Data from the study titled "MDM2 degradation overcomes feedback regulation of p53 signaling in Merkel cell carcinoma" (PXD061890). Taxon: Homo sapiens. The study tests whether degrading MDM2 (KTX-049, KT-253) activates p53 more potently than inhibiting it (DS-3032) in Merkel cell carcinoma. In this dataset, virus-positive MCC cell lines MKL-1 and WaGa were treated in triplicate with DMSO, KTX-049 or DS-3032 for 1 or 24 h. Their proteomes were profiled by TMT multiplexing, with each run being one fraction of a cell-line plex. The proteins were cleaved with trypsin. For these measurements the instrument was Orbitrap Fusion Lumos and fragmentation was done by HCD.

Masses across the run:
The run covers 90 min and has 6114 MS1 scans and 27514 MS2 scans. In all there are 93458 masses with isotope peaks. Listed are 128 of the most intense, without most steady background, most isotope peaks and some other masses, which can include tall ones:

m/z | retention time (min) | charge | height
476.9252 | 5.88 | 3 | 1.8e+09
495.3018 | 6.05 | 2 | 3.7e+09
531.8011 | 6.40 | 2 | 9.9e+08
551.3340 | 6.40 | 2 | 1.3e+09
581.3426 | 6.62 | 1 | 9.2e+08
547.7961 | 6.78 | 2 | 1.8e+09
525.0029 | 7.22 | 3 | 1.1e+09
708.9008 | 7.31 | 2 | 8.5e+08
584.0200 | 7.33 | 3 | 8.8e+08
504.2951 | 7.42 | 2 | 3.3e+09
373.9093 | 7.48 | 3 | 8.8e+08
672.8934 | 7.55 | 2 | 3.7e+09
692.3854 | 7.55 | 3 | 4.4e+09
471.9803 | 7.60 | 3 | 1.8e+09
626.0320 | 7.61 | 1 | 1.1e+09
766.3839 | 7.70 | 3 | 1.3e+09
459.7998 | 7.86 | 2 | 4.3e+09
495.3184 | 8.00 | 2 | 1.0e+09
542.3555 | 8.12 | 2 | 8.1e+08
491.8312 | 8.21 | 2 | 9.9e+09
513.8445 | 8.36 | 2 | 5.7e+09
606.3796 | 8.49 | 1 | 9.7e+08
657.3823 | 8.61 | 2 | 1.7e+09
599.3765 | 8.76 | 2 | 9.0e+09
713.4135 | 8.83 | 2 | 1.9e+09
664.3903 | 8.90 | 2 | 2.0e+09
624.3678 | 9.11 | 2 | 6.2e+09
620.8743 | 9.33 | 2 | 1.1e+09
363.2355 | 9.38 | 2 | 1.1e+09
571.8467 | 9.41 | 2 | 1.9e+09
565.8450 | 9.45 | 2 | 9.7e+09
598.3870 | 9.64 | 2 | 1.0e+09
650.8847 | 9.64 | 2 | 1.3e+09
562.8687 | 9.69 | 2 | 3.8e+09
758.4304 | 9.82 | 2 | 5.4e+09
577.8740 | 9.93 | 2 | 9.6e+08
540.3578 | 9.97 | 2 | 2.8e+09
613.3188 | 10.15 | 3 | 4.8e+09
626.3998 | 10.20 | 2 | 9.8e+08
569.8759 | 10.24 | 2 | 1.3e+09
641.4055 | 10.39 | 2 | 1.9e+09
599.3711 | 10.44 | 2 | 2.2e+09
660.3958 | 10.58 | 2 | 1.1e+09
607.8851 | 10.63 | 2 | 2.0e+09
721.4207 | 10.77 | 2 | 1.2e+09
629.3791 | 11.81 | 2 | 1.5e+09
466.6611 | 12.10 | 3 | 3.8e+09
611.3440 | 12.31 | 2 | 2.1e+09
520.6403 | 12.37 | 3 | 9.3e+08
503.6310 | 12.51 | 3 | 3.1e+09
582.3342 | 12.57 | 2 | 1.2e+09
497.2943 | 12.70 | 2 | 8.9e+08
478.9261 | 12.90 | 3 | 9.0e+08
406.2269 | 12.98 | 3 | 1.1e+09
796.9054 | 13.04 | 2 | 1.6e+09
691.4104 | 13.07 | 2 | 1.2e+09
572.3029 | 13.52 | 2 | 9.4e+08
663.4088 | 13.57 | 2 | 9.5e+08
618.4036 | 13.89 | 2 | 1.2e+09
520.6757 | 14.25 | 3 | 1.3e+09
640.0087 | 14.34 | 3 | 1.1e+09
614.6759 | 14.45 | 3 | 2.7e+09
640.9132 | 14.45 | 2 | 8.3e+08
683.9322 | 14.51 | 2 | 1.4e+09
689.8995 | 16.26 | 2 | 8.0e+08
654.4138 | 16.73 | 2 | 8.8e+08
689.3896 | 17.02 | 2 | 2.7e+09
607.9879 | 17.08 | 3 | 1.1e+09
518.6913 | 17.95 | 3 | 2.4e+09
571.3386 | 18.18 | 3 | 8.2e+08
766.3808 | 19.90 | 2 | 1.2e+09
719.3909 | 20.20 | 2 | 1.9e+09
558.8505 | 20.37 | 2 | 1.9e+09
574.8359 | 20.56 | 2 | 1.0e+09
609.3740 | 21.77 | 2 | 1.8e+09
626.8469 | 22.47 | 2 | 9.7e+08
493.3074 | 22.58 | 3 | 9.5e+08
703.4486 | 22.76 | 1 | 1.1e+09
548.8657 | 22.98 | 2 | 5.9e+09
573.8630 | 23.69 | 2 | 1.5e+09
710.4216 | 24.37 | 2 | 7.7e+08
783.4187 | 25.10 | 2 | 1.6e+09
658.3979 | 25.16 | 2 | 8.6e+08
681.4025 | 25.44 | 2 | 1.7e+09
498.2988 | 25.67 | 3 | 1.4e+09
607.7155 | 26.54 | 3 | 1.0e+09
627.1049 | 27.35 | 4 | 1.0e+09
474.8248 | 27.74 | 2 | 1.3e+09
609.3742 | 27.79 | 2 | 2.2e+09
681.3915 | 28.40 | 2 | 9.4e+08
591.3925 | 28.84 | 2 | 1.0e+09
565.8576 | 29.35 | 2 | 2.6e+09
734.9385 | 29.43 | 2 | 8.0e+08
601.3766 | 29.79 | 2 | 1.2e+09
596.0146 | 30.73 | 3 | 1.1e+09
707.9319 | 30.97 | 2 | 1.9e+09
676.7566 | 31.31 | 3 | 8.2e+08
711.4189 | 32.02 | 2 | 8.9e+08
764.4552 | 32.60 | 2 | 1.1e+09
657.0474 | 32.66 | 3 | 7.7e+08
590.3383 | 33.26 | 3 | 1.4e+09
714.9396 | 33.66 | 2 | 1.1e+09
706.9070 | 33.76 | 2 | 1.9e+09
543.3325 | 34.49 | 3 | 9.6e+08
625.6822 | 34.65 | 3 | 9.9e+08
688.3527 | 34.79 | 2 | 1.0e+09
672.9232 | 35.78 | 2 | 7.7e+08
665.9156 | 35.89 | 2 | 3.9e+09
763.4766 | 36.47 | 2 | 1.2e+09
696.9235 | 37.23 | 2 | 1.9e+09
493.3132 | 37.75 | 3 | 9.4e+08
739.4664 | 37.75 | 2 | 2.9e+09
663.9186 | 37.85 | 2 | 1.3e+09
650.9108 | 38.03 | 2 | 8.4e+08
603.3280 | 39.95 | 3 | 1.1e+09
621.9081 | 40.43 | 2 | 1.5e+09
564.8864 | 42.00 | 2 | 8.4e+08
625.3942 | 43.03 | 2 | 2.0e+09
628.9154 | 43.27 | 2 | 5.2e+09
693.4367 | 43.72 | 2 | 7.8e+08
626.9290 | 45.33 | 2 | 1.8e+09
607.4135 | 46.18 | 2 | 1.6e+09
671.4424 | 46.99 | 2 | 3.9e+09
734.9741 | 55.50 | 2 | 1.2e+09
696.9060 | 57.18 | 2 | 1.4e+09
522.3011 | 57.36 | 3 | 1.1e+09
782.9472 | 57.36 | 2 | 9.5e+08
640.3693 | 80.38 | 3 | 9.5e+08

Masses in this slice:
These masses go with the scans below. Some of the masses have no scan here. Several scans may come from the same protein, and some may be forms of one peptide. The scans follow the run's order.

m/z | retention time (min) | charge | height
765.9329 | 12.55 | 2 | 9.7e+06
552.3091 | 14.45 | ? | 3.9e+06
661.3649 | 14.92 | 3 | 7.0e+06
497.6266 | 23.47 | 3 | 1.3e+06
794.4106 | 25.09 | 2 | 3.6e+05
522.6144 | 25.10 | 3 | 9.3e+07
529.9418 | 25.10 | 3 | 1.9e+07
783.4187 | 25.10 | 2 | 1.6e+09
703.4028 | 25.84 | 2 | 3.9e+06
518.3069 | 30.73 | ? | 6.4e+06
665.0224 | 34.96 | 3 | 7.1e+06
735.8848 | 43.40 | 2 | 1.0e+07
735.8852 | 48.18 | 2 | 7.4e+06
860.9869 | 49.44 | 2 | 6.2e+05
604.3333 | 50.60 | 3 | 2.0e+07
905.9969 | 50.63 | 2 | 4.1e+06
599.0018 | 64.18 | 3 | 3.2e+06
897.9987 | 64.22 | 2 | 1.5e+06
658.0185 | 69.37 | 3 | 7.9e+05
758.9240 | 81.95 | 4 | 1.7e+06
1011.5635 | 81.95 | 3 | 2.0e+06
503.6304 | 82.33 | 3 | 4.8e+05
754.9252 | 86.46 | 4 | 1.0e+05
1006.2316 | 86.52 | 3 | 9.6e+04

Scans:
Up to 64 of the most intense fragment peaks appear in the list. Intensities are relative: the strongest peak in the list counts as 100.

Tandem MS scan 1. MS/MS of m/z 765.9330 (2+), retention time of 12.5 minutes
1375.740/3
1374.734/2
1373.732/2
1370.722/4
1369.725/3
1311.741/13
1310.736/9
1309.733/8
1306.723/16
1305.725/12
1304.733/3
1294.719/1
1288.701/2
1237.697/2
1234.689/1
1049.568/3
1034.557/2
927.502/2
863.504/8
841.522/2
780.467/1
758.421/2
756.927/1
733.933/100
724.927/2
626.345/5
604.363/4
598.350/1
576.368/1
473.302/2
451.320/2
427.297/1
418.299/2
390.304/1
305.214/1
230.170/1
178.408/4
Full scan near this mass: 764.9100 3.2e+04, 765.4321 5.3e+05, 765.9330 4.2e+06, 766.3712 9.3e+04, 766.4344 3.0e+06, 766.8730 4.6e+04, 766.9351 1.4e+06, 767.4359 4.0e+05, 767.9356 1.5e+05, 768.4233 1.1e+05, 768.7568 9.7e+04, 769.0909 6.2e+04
Proposed sequence: not identified

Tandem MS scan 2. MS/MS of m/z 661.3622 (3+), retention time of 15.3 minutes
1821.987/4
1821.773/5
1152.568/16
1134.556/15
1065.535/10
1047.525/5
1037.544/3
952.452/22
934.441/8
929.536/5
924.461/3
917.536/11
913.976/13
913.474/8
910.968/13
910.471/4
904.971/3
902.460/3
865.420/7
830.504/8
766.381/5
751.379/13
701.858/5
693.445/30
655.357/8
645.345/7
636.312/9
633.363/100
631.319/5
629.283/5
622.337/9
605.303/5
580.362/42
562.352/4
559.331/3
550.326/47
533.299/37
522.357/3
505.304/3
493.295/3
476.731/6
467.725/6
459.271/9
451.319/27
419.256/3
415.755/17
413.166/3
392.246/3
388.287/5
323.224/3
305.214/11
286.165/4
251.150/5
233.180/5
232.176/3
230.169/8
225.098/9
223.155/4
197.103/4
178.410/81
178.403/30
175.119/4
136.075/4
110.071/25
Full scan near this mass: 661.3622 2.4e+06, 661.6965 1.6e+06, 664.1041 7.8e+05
Proposed sequence: [TMTpro]-STEENSLSHLEK[TMTpro] (almost certain)
Explained peaks: immonium H at 110.07, internal SH-28 at 197.10, internal HL-28 at 223.16, internal SH at 225.10, internal HL at 251.15, tag ion at 305.21, b1 at 392.25, y4(2+) at 415.76, y1 at 451.32, y5(2+) at 459.27, b2 at 493.30, y7-18(2+) at 550.33, y7(2+) at 559.33, y2-18 at 562.35, y2 at 580.36, b3 at 622.34, b9-18(2+) at 636.31, parent-18(3+) at 655.36, y3 at 693.45, b10(2+) at 701.86, b4 at 751.38, b11(2+) at 766.38, y4 at 830.50, b5 at 865.42, y5 at 917.54, a6 at 924.46, b6-18 at 934.44, b6 at 952.45, a7 at 1037.54, b7-18 at 1047.53, b7 at 1065.54, b8-18 at 1134.56, b8 at 1152.57

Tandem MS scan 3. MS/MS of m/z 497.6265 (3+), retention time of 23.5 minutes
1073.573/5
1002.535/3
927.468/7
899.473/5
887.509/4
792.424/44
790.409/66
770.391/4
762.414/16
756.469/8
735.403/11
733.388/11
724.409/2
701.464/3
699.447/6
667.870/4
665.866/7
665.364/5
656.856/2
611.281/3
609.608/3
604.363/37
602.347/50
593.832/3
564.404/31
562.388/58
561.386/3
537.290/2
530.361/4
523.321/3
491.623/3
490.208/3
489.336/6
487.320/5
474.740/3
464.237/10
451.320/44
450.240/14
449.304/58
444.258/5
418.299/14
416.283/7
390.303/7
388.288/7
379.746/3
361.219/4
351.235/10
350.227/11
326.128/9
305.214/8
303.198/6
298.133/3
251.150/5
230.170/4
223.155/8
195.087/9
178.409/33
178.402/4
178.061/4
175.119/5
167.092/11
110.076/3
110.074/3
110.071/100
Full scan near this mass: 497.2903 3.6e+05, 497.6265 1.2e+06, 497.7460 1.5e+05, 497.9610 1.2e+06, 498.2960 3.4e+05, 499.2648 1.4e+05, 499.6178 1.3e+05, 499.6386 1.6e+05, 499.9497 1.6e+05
Proposed sequence: no reliable match

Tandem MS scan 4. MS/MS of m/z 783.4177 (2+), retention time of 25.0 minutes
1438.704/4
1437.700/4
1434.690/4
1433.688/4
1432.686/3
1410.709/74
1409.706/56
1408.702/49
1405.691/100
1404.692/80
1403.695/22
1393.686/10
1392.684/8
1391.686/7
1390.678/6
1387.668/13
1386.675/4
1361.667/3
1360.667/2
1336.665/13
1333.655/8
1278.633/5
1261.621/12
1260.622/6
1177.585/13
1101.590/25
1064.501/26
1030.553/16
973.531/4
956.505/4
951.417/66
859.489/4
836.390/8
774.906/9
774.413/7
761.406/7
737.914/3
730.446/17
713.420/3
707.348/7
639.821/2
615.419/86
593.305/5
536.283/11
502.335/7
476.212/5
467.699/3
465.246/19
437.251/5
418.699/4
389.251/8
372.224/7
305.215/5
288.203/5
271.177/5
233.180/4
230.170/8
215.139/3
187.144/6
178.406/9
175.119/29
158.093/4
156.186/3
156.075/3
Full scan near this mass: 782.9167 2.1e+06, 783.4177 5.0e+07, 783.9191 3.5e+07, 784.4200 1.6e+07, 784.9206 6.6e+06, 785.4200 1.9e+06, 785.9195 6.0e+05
Proposed sequence: [TMTpro]-C[Carbamidomethyl]AGNEDIITLR (almost certain)
Explained peaks: y1-17 at 158.09, y1 at 175.12, internal IT-28 at 187.14, internal IT at 215.14, y2-17 at 271.18, y2 at 288.20, tag ion at 305.22, y3-17 at 372.22, y3 at 389.25, a1 at 437.25, b1 at 465.25, y4 at 502.34, b2 at 536.28, b3 at 593.31, y5 at 615.42, b4 at 707.35, y6-17 at 713.42, y6 at 730.45, parent-18(2+) at 774.41, parent-17(2+) at 774.91, b5 at 836.39, y7 at 859.49, b6 at 951.42, y8-17 at 956.51, y8 at 973.53, y9 at 1030.55, b7 at 1064.50, y10 at 1101.59, b8 at 1177.59, b9-18 at 1260.62, b9 at 1278.63

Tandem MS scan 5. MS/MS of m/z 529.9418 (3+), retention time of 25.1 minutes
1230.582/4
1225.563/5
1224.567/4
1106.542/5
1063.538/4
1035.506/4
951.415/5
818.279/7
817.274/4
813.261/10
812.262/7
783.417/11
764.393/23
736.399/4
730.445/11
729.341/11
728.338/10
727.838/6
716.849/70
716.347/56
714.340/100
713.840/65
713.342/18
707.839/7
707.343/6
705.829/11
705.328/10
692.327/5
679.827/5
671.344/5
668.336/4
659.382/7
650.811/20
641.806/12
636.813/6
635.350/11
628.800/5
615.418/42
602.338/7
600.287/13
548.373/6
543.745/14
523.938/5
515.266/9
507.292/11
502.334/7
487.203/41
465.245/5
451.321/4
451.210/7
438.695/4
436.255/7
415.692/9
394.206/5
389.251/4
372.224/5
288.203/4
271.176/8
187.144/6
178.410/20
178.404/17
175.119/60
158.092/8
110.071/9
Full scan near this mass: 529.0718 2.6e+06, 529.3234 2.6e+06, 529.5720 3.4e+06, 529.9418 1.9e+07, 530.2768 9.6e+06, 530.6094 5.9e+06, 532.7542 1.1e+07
Compared with scan 4, the neutral mass is about 21.98 Da heavier. Shared peaks include scan 4's b1, b4, y1, y2, y3, y4, y5 and y6.
Proposed sequence: [TMTpro]-C[Carbamidomethyl]AGNEDIITLR with a sodium ion in place of a proton (+21.982 Da) (unlocalised) (highly likely)
Explained peaks: y1-17 at 158.09, y1 at 175.12, y2-17 at 271.18, y2 at 288.20, y3-17 at 372.22, y3 at 389.25, b1 at 465.25, y4 at 502.33, parent-18(3+) at 523.94, y5 at 615.42, b4 at 707.34, y6 at 730.45, y9-17 at 1035.51, y10-17 at 1106.54

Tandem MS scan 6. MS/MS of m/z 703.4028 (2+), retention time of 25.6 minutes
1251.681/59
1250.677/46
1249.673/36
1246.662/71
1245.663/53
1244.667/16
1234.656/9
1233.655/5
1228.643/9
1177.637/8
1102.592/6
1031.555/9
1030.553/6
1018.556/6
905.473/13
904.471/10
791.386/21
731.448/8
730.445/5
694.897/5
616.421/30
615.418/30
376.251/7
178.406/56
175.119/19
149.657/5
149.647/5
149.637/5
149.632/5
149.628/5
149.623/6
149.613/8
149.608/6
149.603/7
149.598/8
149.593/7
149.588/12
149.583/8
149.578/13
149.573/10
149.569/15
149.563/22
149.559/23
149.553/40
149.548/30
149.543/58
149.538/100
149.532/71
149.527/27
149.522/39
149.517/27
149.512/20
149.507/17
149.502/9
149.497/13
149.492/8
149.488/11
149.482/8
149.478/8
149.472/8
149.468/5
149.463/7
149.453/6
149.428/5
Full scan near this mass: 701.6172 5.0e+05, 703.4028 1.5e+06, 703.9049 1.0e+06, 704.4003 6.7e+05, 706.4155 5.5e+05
Against scan 4, the neutral mass is about 160.03 Da lighter. The peaks in common include that scan's y1, y5, y6 and y9. Moved by the same mass: scan 4's b2 to 376.25 (b1 here), b6 to 791.39 (b5 here), b7 to 904.47 (b6 here).
Proposed sequence: [TMTpro]-AGNEDIITLR (more likely than not)
Explained peaks: y1 at 175.12, b1 at 376.25, y5 at 615.42, y6 at 730.45, b5 at 791.39, b6 at 904.47, y9 at 1030.55

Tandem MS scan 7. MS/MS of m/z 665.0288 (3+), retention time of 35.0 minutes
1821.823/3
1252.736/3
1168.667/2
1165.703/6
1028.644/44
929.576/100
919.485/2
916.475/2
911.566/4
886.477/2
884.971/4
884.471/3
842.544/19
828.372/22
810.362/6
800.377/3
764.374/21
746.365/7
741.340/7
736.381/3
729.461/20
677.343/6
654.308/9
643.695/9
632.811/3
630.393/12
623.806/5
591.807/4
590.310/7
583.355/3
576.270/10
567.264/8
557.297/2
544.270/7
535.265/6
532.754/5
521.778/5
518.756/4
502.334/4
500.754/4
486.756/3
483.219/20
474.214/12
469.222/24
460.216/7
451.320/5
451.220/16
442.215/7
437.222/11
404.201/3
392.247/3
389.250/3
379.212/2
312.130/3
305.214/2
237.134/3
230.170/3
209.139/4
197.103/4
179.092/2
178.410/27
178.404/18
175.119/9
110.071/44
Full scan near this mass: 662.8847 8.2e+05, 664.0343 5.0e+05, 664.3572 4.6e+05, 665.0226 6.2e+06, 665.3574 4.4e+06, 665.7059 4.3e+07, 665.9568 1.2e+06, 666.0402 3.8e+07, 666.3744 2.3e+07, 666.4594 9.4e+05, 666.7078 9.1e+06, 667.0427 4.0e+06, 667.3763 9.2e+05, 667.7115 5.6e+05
Proposed sequence: [TMTpro]-SM[Oxidation]DSSHVSLVQLTLR (almost certain)
Explained peaks: immonium H at 110.07, y1 at 175.12, internal HV-28 at 209.14, internal HV at 237.13, tag ion at 305.21, internal SSH at 312.13, y3 at 389.25, b1 at 392.25, b6-18(2+) at 474.21, b6(2+) at 483.22, y4 at 502.33, b7(2+) at 532.75, b8-18(2+) at 567.26, b8(2+) at 576.27, y10(2+) at 583.36, b3-64 at 590.31, b9-18(2+) at 623.81, y5 at 630.39, b9(2+) at 632.81, parent-64(3+) at 643.70, b3 at 654.31, b4-64 at 677.34, y6 at 729.46, b4 at 741.34, b5-64 at 764.37, a5 at 800.38, b5-18 at 810.36, b5 at 828.37, y7 at 842.54, y8-18 at 911.57, y8 at 929.58, y9 at 1028.64, y10 at 1165.70, y11 at 1252.74

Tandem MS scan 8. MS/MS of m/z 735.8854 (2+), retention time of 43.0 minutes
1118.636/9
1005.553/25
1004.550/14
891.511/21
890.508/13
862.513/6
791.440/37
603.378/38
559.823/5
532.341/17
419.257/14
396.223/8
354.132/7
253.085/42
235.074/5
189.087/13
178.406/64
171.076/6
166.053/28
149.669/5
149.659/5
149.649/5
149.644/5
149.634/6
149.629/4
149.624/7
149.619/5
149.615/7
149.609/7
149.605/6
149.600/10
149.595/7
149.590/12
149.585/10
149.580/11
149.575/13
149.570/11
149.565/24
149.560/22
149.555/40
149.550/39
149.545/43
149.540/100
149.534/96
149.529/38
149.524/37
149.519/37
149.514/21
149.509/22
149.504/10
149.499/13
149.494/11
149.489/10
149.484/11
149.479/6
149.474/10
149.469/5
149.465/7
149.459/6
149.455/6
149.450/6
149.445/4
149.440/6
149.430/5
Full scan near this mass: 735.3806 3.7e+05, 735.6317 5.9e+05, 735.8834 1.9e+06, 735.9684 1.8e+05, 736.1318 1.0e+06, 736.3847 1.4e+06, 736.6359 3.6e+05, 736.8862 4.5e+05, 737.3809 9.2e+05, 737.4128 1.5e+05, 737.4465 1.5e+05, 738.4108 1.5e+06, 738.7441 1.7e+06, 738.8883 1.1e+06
Proposed sequence: [TMTpro]-NLAMGVNLTSM[Oxidation] (almost certain)
Explained peaks: y1 at 166.05, y2-64 at 189.09, y2-18 at 235.07, y2 at 253.09, y3 at 354.13, b1 at 419.26, b2 at 532.34, b3 at 603.38, b5 at 791.44, a6 at 862.51, b6 at 890.51, b7 at 1004.55

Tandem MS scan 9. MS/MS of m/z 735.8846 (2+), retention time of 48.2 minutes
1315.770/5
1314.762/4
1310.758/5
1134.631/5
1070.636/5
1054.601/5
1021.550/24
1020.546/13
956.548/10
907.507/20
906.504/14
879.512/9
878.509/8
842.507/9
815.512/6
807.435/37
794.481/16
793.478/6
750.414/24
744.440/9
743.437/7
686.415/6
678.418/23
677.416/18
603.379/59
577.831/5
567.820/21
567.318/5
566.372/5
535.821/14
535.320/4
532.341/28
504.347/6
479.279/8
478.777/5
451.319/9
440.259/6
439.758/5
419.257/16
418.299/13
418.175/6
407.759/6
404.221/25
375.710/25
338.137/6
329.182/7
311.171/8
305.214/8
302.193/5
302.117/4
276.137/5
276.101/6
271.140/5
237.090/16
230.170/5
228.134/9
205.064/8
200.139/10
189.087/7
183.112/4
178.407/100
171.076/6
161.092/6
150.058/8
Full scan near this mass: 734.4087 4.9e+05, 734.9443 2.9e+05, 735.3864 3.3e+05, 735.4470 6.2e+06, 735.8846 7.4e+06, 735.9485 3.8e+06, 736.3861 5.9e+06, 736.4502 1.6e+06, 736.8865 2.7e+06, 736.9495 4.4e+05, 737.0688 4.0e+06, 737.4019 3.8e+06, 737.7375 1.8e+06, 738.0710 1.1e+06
Same precursor as scan 8, but 5 min later. A modification may sit on another residue here, which would move the fragments between the two sites. The peaks in common include scan 8's b1, b2 and b3.
Proposed sequence: [TMTpro]-NLAM[Oxidation]GVNLTSM (almost certain)
Explained peaks: y1 at 150.06, y2 at 237.09, internal GVN at 271.14, internal AM[Oxidation]G at 276.10, tag ion at 305.21, internal NLT-18 at 311.17, internal NLT at 329.18, y3 at 338.14, internal M[Oxidation]GVN at 418.18, b1 at 419.26, a2 at 504.35, b2 at 532.34, b3 at 603.38, b4-64 at 686.42, b5-64 at 743.44, b4 at 750.41, b5 at 807.44, b6-64 at 842.51, a6 at 878.51, a6 13C at 879.51, b6 at 906.50, b7-64 at 956.55, b7 at 1020.55

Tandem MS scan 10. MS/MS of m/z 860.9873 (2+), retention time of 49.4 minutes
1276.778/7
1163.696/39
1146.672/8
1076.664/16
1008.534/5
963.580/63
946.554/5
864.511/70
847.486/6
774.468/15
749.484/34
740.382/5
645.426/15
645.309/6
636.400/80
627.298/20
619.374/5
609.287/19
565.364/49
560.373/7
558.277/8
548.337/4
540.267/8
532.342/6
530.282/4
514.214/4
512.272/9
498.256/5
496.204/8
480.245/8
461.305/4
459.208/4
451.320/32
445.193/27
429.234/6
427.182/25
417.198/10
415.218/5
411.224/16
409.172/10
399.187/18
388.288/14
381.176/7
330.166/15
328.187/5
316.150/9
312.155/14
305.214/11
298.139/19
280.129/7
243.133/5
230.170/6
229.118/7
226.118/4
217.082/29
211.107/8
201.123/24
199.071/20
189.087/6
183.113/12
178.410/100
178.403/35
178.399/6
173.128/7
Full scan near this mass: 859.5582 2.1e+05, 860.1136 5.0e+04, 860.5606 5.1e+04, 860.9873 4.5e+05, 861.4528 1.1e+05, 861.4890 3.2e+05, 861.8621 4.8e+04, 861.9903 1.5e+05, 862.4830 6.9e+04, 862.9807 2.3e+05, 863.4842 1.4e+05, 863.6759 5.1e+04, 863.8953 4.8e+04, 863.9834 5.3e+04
Proposed sequence: EVSEISIVDIANK[TMTpro] (almost certain)
Explained peaks: internal SE-28 at 189.09, internal SE-18 at 199.07, a2 at 201.12, b2-18 at 211.11, internal SE at 217.08, b2 at 229.12, internal EI at 243.13, b3-18 at 298.14, tag ion at 305.21, internal SEI-18 at 312.16, b3 at 316.15, internal IVD at 328.19, internal SEI at 330.17, internal SIVD at 415.22, a4 at 417.20, b4-18 at 427.18, internal VSEI at 429.23, b4 at 445.19, y1 at 451.32, a5 at 530.28, b5-18 at 540.27, y2-17 at 548.34, b5 at 558.28, y2 at 565.36, y3-17 at 619.37, b6-18 at 627.30, y3 at 636.40, b6 at 645.31, b7-18 at 740.38, y4 at 749.48, y5-17 at 847.49, y5 at 864.51, y6-17 at 946.55, y6 at 963.58, y7 at 1076.66, y8-17 at 1146.67, y8 at 1163.70, y9 at 1276.78

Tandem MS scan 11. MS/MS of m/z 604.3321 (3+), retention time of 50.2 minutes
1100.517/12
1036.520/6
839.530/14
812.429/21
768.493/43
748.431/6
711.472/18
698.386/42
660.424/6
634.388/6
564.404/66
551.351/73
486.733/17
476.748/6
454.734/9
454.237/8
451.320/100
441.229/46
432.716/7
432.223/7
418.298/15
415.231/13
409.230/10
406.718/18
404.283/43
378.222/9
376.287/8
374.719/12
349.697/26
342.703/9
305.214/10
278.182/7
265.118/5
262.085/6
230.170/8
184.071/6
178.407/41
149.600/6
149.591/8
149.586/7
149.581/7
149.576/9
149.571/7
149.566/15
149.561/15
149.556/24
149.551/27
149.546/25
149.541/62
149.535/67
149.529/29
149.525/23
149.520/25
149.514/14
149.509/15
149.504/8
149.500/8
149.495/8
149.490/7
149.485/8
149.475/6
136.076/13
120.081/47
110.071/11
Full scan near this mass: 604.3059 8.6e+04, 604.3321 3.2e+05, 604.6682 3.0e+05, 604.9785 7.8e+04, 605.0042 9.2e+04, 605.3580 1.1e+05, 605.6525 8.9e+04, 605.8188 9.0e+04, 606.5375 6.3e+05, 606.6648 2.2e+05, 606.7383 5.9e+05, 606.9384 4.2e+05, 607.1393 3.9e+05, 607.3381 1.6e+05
Proposed sequence: [TMTpro]-VFM[Oxidation]NC[Carbamidomethyl]AGFLK[TMTpro] (almost certain)
Explained peaks: immonium F at 120.08, tag ion at 305.21, a1 at 376.29, b1 at 404.28, y1 at 451.32, b2 at 551.35, y2 at 564.40, b3-64 at 634.39, b3 at 698.39, y3 at 711.47, b4-64 at 748.43, y4 at 768.49, b4 at 812.43, y5 at 839.53, b7-64 at 1036.52, b7 at 1100.52

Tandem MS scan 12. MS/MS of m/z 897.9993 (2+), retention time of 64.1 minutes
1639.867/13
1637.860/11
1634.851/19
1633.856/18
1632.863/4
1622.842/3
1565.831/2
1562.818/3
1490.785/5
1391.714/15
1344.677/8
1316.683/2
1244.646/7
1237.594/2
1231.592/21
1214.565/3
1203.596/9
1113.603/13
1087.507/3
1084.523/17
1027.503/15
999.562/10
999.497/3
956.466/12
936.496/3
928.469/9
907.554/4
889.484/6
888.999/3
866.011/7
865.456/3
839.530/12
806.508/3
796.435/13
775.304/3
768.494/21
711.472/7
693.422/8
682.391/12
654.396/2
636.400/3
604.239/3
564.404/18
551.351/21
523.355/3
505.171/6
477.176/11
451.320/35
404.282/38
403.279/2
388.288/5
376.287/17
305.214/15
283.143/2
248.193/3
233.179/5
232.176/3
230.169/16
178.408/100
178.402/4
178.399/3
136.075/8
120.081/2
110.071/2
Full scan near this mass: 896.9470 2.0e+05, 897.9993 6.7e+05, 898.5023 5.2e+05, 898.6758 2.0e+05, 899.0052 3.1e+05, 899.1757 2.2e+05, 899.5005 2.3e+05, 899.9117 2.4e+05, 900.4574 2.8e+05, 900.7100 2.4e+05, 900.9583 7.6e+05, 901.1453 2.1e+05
Against scan 11, this peptide measures about 15.99 Da lighter. Recurring here: that scan's b1, b2, y1, y2, y3, y4 and y5. Moved by the same mass: scan 11's b3 to 682.39, b4 to 796.44, b7 to 1084.52.
Proposed sequence: [TMTpro]-VFMNC[Carbamidomethyl]AGFLK[TMTpro] (almost certain)
Explained peaks: immonium F at 120.08, tag ion at 305.21, a1 at 376.29, b1 at 404.28, y1 at 451.32, a2 at 523.36, b2 at 551.35, y2 at 564.40, a3 at 654.40, b3 at 682.39, y3 at 711.47, y4 at 768.49, b4 at 796.44, y5 at 839.53, parent-18(2+) at 889.00, parent-17(2+) at 889.48, a5 at 928.47, b5 at 956.47, y6 at 999.56, b6 at 1027.50, b7 at 1084.52, y7 at 1113.60, a8 at 1203.60, b8-17 at 1214.57, b8 at 1231.59, y8 at 1244.65, a9 at 1316.68, b9 at 1344.68, y9 at 1391.71

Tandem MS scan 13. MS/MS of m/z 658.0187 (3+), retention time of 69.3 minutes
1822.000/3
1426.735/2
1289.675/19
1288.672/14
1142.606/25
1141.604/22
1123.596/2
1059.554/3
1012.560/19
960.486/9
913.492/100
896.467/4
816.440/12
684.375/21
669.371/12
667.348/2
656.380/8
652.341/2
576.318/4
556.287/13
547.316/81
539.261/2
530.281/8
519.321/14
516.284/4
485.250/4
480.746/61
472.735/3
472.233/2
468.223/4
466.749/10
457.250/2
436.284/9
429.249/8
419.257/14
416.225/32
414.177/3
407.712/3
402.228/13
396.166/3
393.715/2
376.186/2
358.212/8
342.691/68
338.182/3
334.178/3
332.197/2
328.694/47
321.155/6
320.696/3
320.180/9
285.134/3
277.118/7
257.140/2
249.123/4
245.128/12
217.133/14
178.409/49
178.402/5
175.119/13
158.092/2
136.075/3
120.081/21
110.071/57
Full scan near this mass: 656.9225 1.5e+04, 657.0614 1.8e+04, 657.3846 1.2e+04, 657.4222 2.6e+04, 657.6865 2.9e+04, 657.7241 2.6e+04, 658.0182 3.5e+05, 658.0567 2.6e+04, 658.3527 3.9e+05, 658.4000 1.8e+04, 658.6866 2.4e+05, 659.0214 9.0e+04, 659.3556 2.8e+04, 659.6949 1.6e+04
Proposed sequence: [TMTpro]-NQHFEVPFIAFYR (almost certain)
Explained peaks: immonium H at 110.07, immonium F at 120.08, immonium Y at 136.08, y1-17 at 158.09, y1 at 175.12, internal PF-28 at 217.13, internal PF at 245.13, internal FE-28 at 249.12, internal HF-28 at 257.14, internal FE at 277.12, internal HF at 285.13, y2-17 at 321.16, internal FIA at 332.20, b3-17(2+) at 334.18, y2 at 338.18, b3(2+) at 342.69, internal PFI at 358.21, internal FEV at 376.19, internal HFE-18 at 396.17, b4-17(2+) at 407.71, internal HFE at 414.18, b4(2+) at 416.23, b1 at 419.26, internal PFIA at 429.25, y7(2+) at 457.25, y3-17 at 468.22, b5-17(2+) at 472.23, b5(2+) at 480.75, y3 at 485.25, a2 at 519.32, b6(2+) at 530.28, y4-17 at 539.26, b2 at 547.32, y4 at 556.29, internal PFIAF at 576.32, b8(2+) at 652.34, a3 at 656.38, b3-17 at 667.35, y5 at 669.37, b3 at 684.38, y6 at 816.44, y7-17 at 896.47, y7 at 913.49, b5 at 960.49, y8 at 1012.56, b6 at 1059.55, y9-18 at 1123.60, y9 at 1141.60, y9 13C at 1142.61, y10 at 1288.67, y10 13C at 1289.68

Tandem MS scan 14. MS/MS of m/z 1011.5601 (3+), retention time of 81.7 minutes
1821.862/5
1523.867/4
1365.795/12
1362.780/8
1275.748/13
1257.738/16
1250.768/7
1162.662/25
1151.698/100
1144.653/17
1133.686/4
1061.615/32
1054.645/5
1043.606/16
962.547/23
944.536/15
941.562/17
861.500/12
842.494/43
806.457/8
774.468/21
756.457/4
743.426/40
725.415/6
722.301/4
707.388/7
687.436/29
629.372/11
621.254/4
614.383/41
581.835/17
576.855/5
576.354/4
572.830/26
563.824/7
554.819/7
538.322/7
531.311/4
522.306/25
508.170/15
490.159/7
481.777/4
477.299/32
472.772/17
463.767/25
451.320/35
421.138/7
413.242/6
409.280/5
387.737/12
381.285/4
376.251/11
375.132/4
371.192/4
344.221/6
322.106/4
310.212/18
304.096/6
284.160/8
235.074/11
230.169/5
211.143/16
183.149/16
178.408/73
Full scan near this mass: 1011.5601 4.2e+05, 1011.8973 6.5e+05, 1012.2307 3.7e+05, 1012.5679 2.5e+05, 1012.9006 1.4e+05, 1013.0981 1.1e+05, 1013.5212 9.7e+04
Proposed sequence: [TMTpro]-ATPLSSTVTLSM[Oxidation]SADVPLVVEYK[TMTpro] (almost certain)
Explained peaks: internal PL-28 at 183.15, internal PL at 211.14, internal SM[Oxidation] at 235.07, internal SM[Oxidation]S-18 at 304.10, internal VPL at 310.21, internal SM[Oxidation]S at 322.11, b1 at 376.25, internal VPLV at 409.28, internal M[Oxidation]SAD at 421.14, y1 at 451.32, b2 at 477.30, internal PLVVE at 538.32, y7(2+) at 576.35, y7(2+) 13C at 576.86, y2 at 614.38, b4 at 687.44, y3-18 at 725.42, y3 at 743.43, b5-18 at 756.46, b5 at 774.47, y4 at 842.49, b6 at 861.50, y5 at 941.56, b7-18 at 944.54, b7 at 962.55, b8-18 at 1043.61, y6 at 1054.65, b8 at 1061.62, y7-18 at 1133.69, b9-18 at 1144.65, y7 at 1151.70, b9 at 1162.66, y8 at 1250.77, b10-18 at 1257.74, b10 at 1275.75, b11 at 1362.78, y9 at 1365.80, y11 at 1523.87

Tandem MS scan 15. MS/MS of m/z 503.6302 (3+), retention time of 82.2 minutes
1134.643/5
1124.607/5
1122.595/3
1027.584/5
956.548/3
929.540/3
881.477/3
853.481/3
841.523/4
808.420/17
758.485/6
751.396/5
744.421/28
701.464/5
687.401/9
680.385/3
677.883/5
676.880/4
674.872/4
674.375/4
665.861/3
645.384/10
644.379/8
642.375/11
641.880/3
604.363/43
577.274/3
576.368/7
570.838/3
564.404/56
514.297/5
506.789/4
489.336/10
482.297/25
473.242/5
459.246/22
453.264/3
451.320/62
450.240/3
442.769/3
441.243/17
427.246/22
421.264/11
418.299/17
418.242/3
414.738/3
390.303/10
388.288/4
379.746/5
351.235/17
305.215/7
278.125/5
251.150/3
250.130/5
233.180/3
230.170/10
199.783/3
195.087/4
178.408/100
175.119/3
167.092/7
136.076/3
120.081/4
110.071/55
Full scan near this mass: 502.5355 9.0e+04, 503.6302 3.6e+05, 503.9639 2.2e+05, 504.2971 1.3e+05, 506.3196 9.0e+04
Proposed sequence: [TMTpro]-IADM[Oxidation]GHLK[TMTpro] (almost certain)
Explained peaks: immonium H at 110.07, internal GH-28 at 167.09, internal GH at 195.09, internal HL at 251.15, tag ion at 305.22, y3(2+) at 351.24, y4(2+) at 379.75, a1 at 390.30, b1 at 418.30, y5-64(2+) at 421.26, y1 at 451.32, y5(2+) at 453.26, b6(2+) at 473.24, parent-64(3+) at 482.30, b2 at 489.34, y2 at 564.40, a3 at 576.37, b3 at 604.36, b4-64 at 687.40, y3 at 701.46, b5-64 at 744.42, b4 at 751.40, y4 at 758.49, b5 at 808.42, y5-64 at 841.52, b6-64 at 881.48, y6-64 at 956.55, y7-64 at 1027.58

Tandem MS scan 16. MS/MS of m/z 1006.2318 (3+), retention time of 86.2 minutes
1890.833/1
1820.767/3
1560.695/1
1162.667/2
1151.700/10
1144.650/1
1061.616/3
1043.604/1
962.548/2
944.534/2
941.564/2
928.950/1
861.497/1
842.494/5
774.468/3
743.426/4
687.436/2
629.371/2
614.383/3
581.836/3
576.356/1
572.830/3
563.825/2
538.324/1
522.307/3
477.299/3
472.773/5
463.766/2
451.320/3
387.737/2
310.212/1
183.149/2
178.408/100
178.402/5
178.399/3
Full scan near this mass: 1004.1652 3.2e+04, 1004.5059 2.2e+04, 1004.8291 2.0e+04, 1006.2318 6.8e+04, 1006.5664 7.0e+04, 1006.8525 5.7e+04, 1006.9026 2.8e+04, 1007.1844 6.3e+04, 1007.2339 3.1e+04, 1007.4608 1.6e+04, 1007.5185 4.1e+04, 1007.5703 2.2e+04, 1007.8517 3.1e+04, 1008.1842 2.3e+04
Against scan 14, the neutral mass is about 15.98 Da lighter. Shared peaks include scan 14's b9, y1, y2, y3, y4, y5, y7 and y7(2+).
Proposed sequence: [TMTpro]-ATPLSSTVTLSMSADVPLVVEYK[TMTpro] (almost certain)
Explained peaks: internal VPL at 310.21, y1 at 451.32, b2 at 477.30, internal PLVVE at 538.32, y7(2+) at 576.36, y2 at 614.38, b4 at 687.44, y3 at 743.43, b5 at 774.47, y4 at 842.49, b6 at 861.50, y5 at 941.56, b7-18 at 944.53, b7 at 962.55, b8-18 at 1043.60, b8 at 1061.62, b9-18 at 1144.65, y7 at 1151.70, b9 at 1162.67

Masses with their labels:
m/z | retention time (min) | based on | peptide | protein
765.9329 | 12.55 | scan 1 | no label | -
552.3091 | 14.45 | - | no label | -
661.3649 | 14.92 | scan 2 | [TMTpro]-STEENSLSHLEK[TMTpro] | GOLGB1
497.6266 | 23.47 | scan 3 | no label | -
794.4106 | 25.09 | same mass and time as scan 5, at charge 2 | [TMTpro]-C[Carbamidomethyl]AGNEDIITLR with a sodium ion in place of a proton (+21.982 Da) (unlocalised) | PCNA
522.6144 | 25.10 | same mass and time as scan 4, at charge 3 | [TMTpro]-C[Carbamidomethyl]AGNEDIITLR | PCNA
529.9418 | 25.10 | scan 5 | [TMTpro]-C[Carbamidomethyl]AGNEDIITLR with a sodium ion in place of a proton (+21.982 Da); the site is not settled | PCNA
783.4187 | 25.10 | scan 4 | [TMTpro]-C[Carbamidomethyl]AGNEDIITLR | PCNA
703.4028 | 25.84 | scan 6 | [TMTpro]-AGNEDIITLR (uncertain) | PCNA, if the peptide is right
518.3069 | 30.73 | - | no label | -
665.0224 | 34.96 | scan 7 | [TMTpro]-SM[Oxidation]DSSHVSLVQLTLR | PCNA
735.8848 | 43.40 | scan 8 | [TMTpro]-NLAMGVNLTSM[Oxidation] | PCNA
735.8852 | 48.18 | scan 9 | [TMTpro]-NLAM[Oxidation]GVNLTSM | PCNA
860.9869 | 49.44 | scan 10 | EVSEISIVDIANK[TMTpro] | GOLGB1
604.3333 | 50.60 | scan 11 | [TMTpro]-VFM[Oxidation]NC[Carbamidomethyl]AGFLK[TMTpro] | SUPT6H
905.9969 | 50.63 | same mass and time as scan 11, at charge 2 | [TMTpro]-VFM[Oxidation]NC[Carbamidomethyl]AGFLK[TMTpro] | SUPT6H
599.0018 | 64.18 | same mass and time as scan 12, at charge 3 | [TMTpro]-VFMNC[Carbamidomethyl]AGFLK[TMTpro] | SUPT6H
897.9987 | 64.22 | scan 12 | [TMTpro]-VFMNC[Carbamidomethyl]AGFLK[TMTpro] | SUPT6H
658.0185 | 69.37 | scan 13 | [TMTpro]-NQHFEVPFIAFYR | SUPT6H
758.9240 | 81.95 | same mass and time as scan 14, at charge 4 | [TMTpro]-ATPLSSTVTLSM[Oxidation]SADVPLVVEYK[TMTpro] | PCNA
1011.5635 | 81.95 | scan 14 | [TMTpro]-ATPLSSTVTLSM[Oxidation]SADVPLVVEYK[TMTpro] | PCNA
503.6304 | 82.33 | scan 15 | [TMTpro]-IADM[Oxidation]GHLK[TMTpro] | PCNA
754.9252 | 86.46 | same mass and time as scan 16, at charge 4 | [TMTpro]-ATPLSSTVTLSMSADVPLVVEYK[TMTpro] | PCNA
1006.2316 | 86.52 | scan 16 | [TMTpro]-ATPLSSTVTLSMSADVPLVVEYK[TMTpro] | PCNA

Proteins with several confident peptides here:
- Scans 2 and 10: 2 peptides of Golgin subfamily B member 1 (GOLGB1, Q14789). These scans cover residues 523-535 and 2794-2805 of its 3259 residues.
- Scans 4, 5, 7, 8, 9, 14, 15 and 16: 5 peptides of Proliferating cell nuclear antigen (PCNA, P12004). These scans cover residues 39-53, 65-75, 81-91 and 218-248 of its 261 residues. Scan 6 may belong here too.
- Scans 11, 12 and 13: 2 peptides of Transcription elongation factor SPT6 (SUPT6H, Q7KZ85). These scans cover residues 368-380 and 1027-1036 of its 1726 residues.